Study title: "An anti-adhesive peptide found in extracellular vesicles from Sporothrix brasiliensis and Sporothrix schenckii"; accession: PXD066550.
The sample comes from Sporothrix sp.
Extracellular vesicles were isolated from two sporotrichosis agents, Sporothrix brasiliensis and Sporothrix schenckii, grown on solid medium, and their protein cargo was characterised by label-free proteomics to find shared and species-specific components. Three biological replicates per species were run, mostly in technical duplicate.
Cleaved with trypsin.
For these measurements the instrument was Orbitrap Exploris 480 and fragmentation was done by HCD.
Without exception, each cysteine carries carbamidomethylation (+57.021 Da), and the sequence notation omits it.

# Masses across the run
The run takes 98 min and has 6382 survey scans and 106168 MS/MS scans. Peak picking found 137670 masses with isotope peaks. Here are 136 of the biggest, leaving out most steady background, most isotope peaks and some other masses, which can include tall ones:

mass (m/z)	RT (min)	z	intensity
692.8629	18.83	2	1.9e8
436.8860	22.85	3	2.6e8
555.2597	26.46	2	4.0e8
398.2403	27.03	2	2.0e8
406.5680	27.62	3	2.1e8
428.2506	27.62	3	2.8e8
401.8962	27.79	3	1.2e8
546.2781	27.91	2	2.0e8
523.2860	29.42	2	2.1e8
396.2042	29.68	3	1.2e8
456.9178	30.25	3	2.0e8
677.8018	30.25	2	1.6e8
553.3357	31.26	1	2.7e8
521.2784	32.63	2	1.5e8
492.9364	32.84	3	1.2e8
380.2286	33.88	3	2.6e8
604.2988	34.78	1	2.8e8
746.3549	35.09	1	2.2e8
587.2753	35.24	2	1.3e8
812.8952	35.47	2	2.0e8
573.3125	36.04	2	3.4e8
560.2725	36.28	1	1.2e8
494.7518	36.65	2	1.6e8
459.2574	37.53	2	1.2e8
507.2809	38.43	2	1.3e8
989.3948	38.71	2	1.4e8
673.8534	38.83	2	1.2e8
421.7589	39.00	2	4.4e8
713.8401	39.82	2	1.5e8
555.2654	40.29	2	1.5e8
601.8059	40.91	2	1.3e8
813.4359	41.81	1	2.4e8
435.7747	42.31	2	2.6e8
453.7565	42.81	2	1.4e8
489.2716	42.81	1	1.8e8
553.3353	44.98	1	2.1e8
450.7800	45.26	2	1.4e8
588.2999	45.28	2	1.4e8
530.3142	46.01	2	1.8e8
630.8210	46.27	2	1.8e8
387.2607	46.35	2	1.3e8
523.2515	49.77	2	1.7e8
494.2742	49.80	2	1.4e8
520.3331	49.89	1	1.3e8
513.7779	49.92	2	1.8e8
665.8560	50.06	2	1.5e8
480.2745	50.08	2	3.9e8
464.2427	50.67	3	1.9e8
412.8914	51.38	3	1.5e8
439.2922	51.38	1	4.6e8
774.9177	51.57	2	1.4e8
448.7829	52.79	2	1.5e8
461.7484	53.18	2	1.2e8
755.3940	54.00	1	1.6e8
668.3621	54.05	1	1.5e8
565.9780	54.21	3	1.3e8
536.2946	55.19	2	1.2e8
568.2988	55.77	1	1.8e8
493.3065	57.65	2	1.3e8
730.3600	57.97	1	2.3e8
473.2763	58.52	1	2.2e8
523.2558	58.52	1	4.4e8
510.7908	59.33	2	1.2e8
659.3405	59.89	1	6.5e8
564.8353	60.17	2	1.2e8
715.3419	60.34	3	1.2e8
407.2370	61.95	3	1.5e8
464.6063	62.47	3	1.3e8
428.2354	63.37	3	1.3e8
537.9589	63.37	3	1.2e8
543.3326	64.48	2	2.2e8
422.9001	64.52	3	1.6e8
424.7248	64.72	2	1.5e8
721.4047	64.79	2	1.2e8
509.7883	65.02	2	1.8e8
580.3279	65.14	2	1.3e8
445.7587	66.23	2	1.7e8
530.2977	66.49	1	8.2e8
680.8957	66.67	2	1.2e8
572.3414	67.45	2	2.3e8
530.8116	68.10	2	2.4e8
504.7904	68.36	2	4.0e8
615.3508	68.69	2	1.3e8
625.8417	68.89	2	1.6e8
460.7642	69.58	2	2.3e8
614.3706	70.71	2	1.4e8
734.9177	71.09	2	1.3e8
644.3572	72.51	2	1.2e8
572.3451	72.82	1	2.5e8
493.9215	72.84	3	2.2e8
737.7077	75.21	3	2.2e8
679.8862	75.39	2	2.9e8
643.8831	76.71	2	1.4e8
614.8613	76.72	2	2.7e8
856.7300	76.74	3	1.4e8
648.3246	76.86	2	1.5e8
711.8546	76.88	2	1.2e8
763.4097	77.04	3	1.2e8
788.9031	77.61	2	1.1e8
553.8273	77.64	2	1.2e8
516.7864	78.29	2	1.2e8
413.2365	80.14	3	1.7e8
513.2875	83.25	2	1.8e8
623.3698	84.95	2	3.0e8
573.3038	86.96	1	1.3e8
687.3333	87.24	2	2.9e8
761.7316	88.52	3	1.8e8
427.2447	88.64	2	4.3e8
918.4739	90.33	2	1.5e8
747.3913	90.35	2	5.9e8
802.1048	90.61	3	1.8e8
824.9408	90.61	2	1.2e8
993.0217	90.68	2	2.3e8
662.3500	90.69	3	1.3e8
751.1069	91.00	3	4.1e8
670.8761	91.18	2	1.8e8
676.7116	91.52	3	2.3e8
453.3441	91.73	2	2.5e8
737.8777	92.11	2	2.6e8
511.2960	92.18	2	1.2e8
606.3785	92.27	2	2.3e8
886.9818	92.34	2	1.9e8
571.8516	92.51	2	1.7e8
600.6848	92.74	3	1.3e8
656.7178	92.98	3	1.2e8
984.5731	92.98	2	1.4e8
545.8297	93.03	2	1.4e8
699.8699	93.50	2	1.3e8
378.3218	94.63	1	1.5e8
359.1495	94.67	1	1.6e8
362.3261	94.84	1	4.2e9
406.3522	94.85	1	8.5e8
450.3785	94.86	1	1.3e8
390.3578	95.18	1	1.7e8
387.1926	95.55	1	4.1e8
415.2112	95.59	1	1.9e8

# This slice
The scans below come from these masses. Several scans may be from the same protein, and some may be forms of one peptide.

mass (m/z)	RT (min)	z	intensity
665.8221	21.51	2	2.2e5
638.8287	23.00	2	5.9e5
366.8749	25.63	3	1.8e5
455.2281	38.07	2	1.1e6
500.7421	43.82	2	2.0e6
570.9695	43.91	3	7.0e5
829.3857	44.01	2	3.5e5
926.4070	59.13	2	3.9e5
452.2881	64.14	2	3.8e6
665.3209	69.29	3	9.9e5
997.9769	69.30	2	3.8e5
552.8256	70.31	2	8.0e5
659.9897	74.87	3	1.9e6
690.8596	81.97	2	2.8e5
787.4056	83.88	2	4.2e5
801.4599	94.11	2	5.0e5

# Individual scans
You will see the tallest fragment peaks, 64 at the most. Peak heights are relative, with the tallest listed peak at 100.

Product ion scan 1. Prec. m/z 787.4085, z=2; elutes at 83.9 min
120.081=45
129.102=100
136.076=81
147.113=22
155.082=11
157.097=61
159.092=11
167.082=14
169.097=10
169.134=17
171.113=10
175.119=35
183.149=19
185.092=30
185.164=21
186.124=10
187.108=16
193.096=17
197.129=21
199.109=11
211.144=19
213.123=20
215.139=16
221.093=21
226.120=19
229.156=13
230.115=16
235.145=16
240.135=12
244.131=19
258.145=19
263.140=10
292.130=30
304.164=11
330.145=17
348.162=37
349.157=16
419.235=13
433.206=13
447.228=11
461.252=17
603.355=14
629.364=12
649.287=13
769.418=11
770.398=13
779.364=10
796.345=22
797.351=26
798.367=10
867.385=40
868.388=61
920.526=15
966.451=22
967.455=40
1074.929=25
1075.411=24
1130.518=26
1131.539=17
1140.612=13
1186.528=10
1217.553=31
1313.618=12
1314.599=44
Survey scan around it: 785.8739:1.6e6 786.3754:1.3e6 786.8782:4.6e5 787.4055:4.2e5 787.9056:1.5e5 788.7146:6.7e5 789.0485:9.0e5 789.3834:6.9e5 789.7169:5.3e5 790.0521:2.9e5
Call: GYAAAGYGFISQLQK
Assignment confidence: weak
Matched peaks: {"y1": 147.113, "y5": 603.355, "y8": 920.526, "y10": 1140.612, "b2": 221.093, "b3": 292.130, "y1-H2O": 129.102, "y2-NH3": 258.145, "a2": 193.096, "immonium F": 120.081, "immonium Y": 136.076}

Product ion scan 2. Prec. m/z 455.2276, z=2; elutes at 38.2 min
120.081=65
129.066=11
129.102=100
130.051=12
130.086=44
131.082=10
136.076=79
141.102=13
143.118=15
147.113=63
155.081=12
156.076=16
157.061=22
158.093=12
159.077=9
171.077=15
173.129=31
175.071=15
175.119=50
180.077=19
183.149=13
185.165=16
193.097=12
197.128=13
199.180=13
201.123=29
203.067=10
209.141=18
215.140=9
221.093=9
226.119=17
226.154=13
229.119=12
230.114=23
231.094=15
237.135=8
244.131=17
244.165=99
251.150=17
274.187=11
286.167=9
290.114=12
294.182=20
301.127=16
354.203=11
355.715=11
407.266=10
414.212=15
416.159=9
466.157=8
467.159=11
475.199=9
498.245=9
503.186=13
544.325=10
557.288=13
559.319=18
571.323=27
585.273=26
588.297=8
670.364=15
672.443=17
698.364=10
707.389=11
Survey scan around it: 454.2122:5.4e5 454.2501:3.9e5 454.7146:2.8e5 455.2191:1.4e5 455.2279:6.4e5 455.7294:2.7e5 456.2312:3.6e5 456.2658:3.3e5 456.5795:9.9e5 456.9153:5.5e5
Call: SDYHLFK
Assignment confidence: very strong
Matched peaks: {"y1": 147.113, "y2": 294.182, "y3": 407.266, "y4": 544.325, "y5": 707.389, "b2": 203.067, "b4": 503.186, "y1-H2O": 129.102, "y1-NH3": 130.086, "a2": 175.071, "internal-YHL": 414.212, "internal-DYH": 416.159, "immonium F": 120.081, "immonium Y": 136.076}

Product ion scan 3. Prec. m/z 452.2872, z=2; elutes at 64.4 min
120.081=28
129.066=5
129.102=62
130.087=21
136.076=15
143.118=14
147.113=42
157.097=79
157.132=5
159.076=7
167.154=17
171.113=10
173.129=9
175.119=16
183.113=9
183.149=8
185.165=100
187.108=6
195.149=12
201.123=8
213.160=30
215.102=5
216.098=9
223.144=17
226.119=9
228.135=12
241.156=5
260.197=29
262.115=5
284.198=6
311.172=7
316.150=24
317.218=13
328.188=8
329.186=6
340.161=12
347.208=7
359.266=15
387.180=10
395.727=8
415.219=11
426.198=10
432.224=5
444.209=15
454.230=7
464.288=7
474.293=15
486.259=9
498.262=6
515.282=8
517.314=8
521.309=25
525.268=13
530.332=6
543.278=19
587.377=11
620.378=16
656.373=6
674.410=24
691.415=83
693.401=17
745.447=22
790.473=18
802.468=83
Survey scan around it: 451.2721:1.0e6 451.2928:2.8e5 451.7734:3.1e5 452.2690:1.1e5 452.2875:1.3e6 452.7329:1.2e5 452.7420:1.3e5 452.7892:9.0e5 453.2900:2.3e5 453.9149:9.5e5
Call: LVAVGFGIK
Assignment confidence: very strong
Matched peaks: {"y1": 147.113, "y2": 260.197, "y3": 317.218, "y4": 464.288, "y5": 521.309, "y6": 620.378, "y7": 691.415, "b2": 213.160, "b3": 284.198, "y1-H2O": 129.102, "y1-NH3": 130.087, "b2-H2O": 195.149, "a2": 185.165, "internal-AVG": 228.135, "immonium F": 120.081}

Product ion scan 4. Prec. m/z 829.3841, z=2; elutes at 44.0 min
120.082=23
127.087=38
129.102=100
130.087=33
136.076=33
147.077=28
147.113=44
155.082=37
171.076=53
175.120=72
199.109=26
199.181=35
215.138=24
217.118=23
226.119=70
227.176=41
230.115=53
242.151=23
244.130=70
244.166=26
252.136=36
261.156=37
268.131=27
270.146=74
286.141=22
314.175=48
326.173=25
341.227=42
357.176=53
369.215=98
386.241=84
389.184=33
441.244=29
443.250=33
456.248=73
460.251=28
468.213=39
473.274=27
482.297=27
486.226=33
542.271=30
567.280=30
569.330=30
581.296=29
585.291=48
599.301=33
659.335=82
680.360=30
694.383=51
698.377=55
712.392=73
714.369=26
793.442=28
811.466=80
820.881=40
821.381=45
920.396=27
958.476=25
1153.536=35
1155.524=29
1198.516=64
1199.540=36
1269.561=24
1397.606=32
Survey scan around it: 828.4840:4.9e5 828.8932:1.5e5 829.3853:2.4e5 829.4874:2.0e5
Call: unassigned

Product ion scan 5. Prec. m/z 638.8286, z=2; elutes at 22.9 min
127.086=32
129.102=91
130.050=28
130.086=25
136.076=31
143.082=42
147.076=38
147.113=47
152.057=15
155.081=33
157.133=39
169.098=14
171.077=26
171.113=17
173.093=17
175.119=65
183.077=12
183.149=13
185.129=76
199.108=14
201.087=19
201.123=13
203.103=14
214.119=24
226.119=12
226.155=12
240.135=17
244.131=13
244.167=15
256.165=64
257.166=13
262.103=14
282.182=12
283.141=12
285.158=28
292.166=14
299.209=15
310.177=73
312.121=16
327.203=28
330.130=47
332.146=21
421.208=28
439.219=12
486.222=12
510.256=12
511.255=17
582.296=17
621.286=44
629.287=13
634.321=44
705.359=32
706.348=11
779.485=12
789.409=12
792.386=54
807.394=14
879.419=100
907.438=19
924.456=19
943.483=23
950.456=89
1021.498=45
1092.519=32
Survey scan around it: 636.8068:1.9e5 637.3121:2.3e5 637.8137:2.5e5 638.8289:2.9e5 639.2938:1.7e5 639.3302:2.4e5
Call: LAAAASSATATADR
Assignment confidence: very strong
Matched peaks: {"y1": 175.119, "y6": 634.321, "y7": 705.359, "y8": 792.386, "y9": 879.419, "y10": 950.456, "y11": 1021.498, "y11^2+": 511.255, "y12": 1092.519, "y13^2+": 582.296, "b2": 185.129, "b3": 256.165, "b4": 327.203, "a2": 157.133, "a4": 299.209, "internal-AAA": 214.119, "internal-ATA-H2O": 226.119, "internal-ATA": 244.131, "internal-AAAA": 285.158}

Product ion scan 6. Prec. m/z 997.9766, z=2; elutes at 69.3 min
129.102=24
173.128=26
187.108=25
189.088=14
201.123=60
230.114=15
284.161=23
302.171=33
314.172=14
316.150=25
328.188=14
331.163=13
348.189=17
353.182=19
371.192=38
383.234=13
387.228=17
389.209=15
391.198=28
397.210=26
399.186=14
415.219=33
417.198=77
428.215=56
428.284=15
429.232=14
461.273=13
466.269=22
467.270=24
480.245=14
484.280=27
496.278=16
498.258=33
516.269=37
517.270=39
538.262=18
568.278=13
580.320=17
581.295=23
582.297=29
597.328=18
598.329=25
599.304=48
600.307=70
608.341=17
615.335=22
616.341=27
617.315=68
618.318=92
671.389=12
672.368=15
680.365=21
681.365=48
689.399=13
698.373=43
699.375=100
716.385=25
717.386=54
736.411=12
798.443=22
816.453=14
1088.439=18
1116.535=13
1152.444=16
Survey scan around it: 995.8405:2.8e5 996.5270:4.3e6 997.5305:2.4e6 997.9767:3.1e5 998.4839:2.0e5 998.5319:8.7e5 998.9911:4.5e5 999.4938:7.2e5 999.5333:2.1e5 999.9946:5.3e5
Call: SVVTLDVKPWDDETDM(ox)K picked at isotope +1
Assignment confidence: very weak
Matched peaks: {"y9": 1152.444, "b2": 187.108, "b4": 387.228, "b6": 615.335, "y1-H2O": 129.102, "b6-H2O": 597.328, "b9-H2O^2+": 461.273, "b6-H2O M+1": 598.329, "b6 M+1": 616.341}

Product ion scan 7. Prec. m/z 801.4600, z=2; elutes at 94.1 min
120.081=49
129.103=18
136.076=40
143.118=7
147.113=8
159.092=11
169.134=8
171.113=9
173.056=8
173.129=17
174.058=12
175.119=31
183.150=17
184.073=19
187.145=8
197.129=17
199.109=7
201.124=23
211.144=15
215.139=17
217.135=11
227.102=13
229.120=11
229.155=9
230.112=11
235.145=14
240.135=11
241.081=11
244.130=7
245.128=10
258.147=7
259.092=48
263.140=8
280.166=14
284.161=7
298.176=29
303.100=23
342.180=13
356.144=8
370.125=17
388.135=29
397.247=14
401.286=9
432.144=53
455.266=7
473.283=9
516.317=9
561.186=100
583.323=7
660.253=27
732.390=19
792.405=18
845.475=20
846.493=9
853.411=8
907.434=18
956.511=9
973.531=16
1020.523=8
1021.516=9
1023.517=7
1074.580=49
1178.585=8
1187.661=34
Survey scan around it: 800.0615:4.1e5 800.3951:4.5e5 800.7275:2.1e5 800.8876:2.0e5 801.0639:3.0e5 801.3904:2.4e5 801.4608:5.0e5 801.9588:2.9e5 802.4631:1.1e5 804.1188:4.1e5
Call: LTTVLTQLTDDIIR
Assignment confidence: very strong
Matched peaks: {"y1": 175.119, "y3": 401.286, "y4": 516.317, "y6": 732.390, "y7": 845.475, "y8": 973.531, "y9": 1074.580, "y10": 1187.661, "b2": 215.139, "y8-NH3": 956.511, "b2-H2O": 197.129, "b3-H2O": 298.176, "b4-H2O": 397.247, "a2": 187.145}

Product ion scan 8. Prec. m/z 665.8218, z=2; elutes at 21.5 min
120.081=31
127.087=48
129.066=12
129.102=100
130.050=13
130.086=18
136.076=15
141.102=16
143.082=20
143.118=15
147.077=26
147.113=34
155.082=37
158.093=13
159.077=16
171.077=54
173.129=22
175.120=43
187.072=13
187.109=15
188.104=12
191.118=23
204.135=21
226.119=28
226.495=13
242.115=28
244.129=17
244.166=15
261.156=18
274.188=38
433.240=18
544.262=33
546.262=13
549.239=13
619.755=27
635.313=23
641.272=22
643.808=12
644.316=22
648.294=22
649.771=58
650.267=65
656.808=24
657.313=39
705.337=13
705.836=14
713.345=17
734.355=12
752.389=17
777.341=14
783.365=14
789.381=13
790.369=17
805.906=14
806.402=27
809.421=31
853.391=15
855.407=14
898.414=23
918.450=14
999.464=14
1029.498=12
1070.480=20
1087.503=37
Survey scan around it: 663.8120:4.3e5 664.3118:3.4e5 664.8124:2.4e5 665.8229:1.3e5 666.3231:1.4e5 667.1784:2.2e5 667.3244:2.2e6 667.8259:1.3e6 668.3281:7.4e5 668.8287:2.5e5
Call: (carb)-SIPGRGDGDTAGGK
Assignment confidence: strong
Matched peaks: {"y1": 147.113, "y2": 204.135, "y3": 261.156, "y5": 433.240, "y9": 777.341, "y12": 1087.503, "y12^2+": 544.262, "b2": 244.129, "b8": 783.365, "b9": 898.414, "b10": 999.464, "b11": 1070.480, "y1-H2O": 129.102, "y1-NH3": 130.086, "y2-NH3": 187.109, "b2-H2O": 226.119, "precursor-H2O^2+": 656.808, "precursor-NH3^2+": 657.313}

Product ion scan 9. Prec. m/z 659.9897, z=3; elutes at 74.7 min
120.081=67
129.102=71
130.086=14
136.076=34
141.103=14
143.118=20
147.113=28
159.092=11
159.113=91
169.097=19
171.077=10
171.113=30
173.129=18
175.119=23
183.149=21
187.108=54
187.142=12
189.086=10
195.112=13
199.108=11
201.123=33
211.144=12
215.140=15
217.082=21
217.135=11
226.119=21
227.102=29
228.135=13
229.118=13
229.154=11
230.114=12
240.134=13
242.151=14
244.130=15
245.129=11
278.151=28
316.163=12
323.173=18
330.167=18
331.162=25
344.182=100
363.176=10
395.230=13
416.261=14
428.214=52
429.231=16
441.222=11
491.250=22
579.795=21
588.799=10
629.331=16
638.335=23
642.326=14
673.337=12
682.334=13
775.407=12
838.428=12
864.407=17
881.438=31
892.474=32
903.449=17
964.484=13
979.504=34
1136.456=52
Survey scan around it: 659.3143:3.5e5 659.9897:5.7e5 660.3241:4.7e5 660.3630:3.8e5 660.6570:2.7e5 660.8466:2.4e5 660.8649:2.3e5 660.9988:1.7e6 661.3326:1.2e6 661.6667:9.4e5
Call: SVVTLDVKPWDDETDMK
Assignment confidence: strong
Matched peaks: {"y1": 147.113, "y2": 278.151, "y9": 1136.456, "b2": 187.108, "y1-H2O": 129.102, "y1-NH3": 130.086, "b2-H2O": 169.097, "a2": 159.113, "immonium W": 159.092}

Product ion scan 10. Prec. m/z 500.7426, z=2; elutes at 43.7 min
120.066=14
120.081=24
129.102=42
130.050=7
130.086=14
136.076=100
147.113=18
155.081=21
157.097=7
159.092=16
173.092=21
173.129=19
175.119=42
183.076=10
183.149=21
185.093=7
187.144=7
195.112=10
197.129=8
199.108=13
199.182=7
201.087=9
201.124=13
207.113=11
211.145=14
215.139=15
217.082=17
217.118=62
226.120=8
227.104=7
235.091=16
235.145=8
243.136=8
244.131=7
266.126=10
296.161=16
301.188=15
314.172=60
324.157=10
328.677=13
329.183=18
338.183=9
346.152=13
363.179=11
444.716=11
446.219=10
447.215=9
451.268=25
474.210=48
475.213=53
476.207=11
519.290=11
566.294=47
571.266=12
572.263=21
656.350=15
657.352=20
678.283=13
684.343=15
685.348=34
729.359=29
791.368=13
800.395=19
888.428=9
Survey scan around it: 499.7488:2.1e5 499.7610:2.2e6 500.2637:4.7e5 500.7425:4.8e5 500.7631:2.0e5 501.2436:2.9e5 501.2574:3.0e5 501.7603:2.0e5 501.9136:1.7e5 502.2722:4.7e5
Call: EAAYDLYR
Assignment confidence: very strong
Matched peaks: {"y1": 175.119, "y2": 338.183, "y3": 451.268, "y4": 566.294, "y5": 729.359, "y6": 800.395, "b2": 201.087, "b2-H2O": 183.076, "a2": 173.092, "a3": 244.131, "immonium Y": 136.076}

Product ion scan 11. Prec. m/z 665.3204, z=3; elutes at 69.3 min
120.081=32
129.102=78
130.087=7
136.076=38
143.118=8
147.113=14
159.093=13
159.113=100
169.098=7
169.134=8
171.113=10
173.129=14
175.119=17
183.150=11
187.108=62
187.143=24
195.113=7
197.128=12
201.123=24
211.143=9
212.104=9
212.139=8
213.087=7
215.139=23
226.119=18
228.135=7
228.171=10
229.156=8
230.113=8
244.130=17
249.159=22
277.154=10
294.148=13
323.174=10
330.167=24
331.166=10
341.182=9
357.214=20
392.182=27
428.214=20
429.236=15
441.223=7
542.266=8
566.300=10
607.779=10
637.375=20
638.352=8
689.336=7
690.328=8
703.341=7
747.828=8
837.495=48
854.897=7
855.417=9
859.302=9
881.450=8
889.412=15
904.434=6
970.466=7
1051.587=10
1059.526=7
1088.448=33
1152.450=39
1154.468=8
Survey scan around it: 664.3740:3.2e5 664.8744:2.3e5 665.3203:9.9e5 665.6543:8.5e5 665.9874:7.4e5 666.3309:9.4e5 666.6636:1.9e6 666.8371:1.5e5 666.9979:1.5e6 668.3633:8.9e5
Against scan 9, the neutral mass is about 15.99 Da heavier. The peaks in common include that scan's b2 and y1. Shifted by that mass: that scan's y2 to 294.148, y9 to 1152.450.
Call: SVVTLDVKPWDDETDM(ox)K
Assignment confidence: strong
Matched peaks: {"y1": 147.113, "y2": 294.148, "y9": 1152.450, "y12^2+": 747.828, "y14^2+": 854.897, "y15^2+": 904.434, "b2": 187.108, "y1-H2O": 129.102, "y1-NH3": 130.087, "y9-CH4SO": 1088.448, "b2-H2O": 169.098, "a2": 159.113, "internal-TLD": 330.167, "internal-VTLD": 429.236, "immonium W": 159.093}

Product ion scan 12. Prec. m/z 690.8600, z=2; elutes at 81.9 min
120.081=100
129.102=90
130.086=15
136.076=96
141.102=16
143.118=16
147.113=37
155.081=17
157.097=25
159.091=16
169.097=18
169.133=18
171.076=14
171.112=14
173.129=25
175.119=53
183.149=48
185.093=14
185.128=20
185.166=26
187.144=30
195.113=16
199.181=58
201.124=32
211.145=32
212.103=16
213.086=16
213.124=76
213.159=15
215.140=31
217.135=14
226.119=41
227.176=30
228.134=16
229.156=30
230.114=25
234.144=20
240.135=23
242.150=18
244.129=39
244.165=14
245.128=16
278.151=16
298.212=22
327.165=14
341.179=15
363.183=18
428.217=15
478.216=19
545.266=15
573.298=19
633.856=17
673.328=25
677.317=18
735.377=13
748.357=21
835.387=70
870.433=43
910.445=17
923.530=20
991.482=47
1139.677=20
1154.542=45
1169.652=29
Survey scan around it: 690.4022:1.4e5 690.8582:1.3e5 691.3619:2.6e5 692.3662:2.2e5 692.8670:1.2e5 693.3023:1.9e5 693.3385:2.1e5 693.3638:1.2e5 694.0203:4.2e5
Call: LLYGVSAMQGWR
Assignment confidence: very strong
Matched peaks: {"y1": 175.119, "y5": 677.317, "y6": 748.357, "y7": 835.387, "y9": 991.482, "y10": 1154.542, "b2": 227.176, "a2": 199.181, "internal-GVS-H2O": 226.119, "internal-GVS": 244.129, "immonium Y": 136.076, "immonium W": 159.091}

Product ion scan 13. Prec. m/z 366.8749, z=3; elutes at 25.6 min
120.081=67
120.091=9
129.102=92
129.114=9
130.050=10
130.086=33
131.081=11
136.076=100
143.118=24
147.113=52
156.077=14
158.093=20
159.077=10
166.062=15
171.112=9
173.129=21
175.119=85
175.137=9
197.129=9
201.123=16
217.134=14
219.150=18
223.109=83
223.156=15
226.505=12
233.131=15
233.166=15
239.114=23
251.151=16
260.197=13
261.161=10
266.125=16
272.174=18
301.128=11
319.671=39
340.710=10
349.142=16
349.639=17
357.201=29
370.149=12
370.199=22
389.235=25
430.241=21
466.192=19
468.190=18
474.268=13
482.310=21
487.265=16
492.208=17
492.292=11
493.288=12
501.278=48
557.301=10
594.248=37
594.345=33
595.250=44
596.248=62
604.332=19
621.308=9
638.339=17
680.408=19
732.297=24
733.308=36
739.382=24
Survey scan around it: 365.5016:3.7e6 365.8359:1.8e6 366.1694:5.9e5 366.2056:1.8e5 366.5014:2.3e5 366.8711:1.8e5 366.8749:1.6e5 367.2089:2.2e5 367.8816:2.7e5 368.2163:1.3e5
Call: IFVTHASPAR
Assignment confidence: very strong
Matched peaks: {"y1": 175.119, "y4": 430.241, "y5": 501.278, "y6": 638.339, "y6^2+": 319.671, "y7": 739.382, "y7^2+": 370.199, "b2": 261.161, "y1-NH3": 158.093, "y6-NH3": 621.308, "a2": 233.166, "immonium F": 120.081, "immonium R": 129.114}

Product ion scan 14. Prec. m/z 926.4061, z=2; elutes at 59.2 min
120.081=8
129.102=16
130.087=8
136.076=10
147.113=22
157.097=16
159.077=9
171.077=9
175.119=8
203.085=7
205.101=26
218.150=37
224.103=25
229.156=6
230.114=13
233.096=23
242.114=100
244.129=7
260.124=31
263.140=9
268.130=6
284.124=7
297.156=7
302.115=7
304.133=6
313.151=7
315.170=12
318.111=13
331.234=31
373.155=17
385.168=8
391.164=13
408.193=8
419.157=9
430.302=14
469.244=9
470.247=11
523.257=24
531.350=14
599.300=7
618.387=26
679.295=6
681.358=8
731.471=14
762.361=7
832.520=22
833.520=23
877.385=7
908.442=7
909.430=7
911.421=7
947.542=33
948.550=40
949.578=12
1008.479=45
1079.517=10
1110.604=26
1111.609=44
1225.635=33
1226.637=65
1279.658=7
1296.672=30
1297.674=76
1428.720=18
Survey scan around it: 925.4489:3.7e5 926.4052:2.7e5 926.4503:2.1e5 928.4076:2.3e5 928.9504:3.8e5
Call: VADGDGPCAPPEYAEFR picked at isotope +1
Assignment confidence: moderate
Matched peaks: {"y1": 175.119, "y7": 911.421, "y8": 1008.479, "y9": 1079.517, "b3-H2O": 268.130, "immonium F": 120.081, "immonium Y": 136.076}

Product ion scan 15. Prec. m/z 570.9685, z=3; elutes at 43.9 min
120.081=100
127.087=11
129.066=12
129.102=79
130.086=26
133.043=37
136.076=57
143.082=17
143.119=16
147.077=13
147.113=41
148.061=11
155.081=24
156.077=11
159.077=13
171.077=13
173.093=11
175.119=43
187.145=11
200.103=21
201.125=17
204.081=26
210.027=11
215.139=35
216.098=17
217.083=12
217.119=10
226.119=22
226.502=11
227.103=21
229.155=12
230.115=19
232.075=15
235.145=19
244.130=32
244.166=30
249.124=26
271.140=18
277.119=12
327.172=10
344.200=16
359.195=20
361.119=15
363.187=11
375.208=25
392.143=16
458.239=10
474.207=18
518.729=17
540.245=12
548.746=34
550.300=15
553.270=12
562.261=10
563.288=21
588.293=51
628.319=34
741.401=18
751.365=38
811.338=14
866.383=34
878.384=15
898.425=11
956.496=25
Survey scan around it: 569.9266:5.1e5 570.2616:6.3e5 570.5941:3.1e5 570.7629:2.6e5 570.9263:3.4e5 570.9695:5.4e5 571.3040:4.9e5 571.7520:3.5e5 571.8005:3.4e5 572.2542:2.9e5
Call: AAQAQATLSQLGAHTSR
Assignment confidence: strong
Matched peaks: {"y1": 175.119, "y6": 628.319, "y7": 741.401, "y9": 956.496, "b2": 143.082, "b3": 271.140}

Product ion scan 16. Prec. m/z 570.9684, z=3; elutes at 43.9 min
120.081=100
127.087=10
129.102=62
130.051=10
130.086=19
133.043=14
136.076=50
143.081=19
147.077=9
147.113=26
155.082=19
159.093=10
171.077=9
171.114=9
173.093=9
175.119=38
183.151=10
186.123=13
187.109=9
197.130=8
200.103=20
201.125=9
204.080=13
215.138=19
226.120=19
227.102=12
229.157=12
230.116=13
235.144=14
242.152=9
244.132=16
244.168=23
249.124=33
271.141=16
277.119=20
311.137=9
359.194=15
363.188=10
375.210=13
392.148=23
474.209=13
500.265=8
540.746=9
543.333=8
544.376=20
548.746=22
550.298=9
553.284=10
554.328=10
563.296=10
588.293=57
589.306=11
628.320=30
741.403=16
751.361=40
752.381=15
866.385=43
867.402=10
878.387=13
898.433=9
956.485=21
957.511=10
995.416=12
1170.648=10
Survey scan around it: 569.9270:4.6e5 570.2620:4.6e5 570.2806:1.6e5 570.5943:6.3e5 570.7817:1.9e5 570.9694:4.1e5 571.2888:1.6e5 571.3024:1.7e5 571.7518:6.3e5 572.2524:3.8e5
The same precursor as scan 15 and at about the same time. Shared peaks include that scan's b2, b3, y1, y6, y7 and y9.
Call: AAQAQATLSQLGAHTSR
Assignment confidence: strong
Matched peaks: {"y1": 175.119, "y4": 500.265, "y6": 628.320, "y7": 741.403, "y9": 956.485, "b2": 143.081, "b3": 271.141, "y5-H2O": 553.284}
Probable second peptide in the scan: FEDYPQMGR, 2+, precursor 571.75. Ions: b2 277.119, b3 392.148, y5 588.293, y6 751.361, y7 866.385

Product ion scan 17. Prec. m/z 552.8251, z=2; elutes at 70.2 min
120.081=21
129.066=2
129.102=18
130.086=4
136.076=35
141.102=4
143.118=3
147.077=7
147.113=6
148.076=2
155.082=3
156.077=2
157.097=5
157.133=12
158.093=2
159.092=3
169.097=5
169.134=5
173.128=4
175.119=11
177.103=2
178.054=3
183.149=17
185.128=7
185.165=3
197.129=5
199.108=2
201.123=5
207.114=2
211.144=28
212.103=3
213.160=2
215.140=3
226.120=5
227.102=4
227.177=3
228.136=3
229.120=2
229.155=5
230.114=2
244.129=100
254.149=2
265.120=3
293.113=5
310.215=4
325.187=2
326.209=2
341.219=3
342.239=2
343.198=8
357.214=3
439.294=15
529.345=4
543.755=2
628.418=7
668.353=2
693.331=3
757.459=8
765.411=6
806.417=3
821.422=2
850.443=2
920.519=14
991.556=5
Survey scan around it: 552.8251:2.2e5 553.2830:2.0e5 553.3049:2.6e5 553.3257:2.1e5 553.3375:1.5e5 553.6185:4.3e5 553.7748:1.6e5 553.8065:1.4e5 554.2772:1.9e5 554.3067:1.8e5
Call: LAYEVQLLR
Assignment confidence: very strong
Matched peaks: {"y1": 175.119, "y4": 529.345, "y5": 628.418, "y6": 757.459, "y7": 920.519, "y8": 991.556, "b2": 185.128, "y1-NH3": 158.093, "a2": 157.133, "internal-VQL": 341.219, "immonium Y": 136.076}

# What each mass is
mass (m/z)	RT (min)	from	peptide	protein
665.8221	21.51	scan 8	(carb)-SIPGRGDGDTAGGK	TIF45
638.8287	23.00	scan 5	LAAAASSATATADR	a variant or close relative of 37S ribosomal protein (A0ABP0D4K3)
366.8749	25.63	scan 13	IFVTHASPAR	DUF2433 domain-containing protein (A0ABP0CYN7)
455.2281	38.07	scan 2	SDYHLFK	TIF45
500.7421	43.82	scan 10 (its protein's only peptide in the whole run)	EAAYDLYR	Uncharacterized protein (A0ABP0BPN5) (rests on one peptide)
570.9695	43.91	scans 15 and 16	AAQAQATLSQLGAHTSR	37S ribosomal protein (A0ABP0D4K3)
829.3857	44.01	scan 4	unknown	-
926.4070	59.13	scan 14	VADGDGPCAPPEYAEFR picked at isotope +1 (uncertain)	PTC2, if the peptide is right
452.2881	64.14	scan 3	LVAVGFGIK	EFB1
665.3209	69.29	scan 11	SVVTLDVKPWDDETDM(ox)K	EFB1
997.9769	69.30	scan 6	SVVTLDVKPWDDETDM(ox)K picked at isotope +1 (only a guess)	EFB1, if the peptide is right
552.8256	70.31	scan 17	LAYEVQLLR	37S ribosomal protein (A0ABP0D4K3)
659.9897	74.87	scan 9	SVVTLDVKPWDDETDMK	EFB1
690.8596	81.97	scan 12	LLYGVSAMQGWR	PTC2
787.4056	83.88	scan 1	GYAAAGYGFISQLQK (uncertain)	37S ribosomal protein (A0ABP0D4K3), if the peptide is right
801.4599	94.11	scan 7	LTTVLTQLTDDIIR	37S ribosomal protein (A0ABP0D4K3)

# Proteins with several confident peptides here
- Scans 2 and 8: 2 peptides of Eukaryotic translation initiation factor 4E (TIF45, A0ABP0ASY5, Sporothrix eucalyptigena). These scans cover residues 99-105 and 183-196 of its 248 residues.
- Scans 3, 9 and 11: 2 peptides of Translation elongation factor 1 beta (EFB1, A0ABP0CBS0, Sporothrix eucalyptigena). These scans cover residues 144-160 and 181-189 of its 229 residues. Scan 6 may belong here too.
- Scans 5, 7, 15, 16 and 17: 4 peptides of 37S ribosomal protein (SEPCBS119000_000012, A0ABP0D4K3, Sporothrix epigloea) or of its close relatives. Scan 1 may belong here too.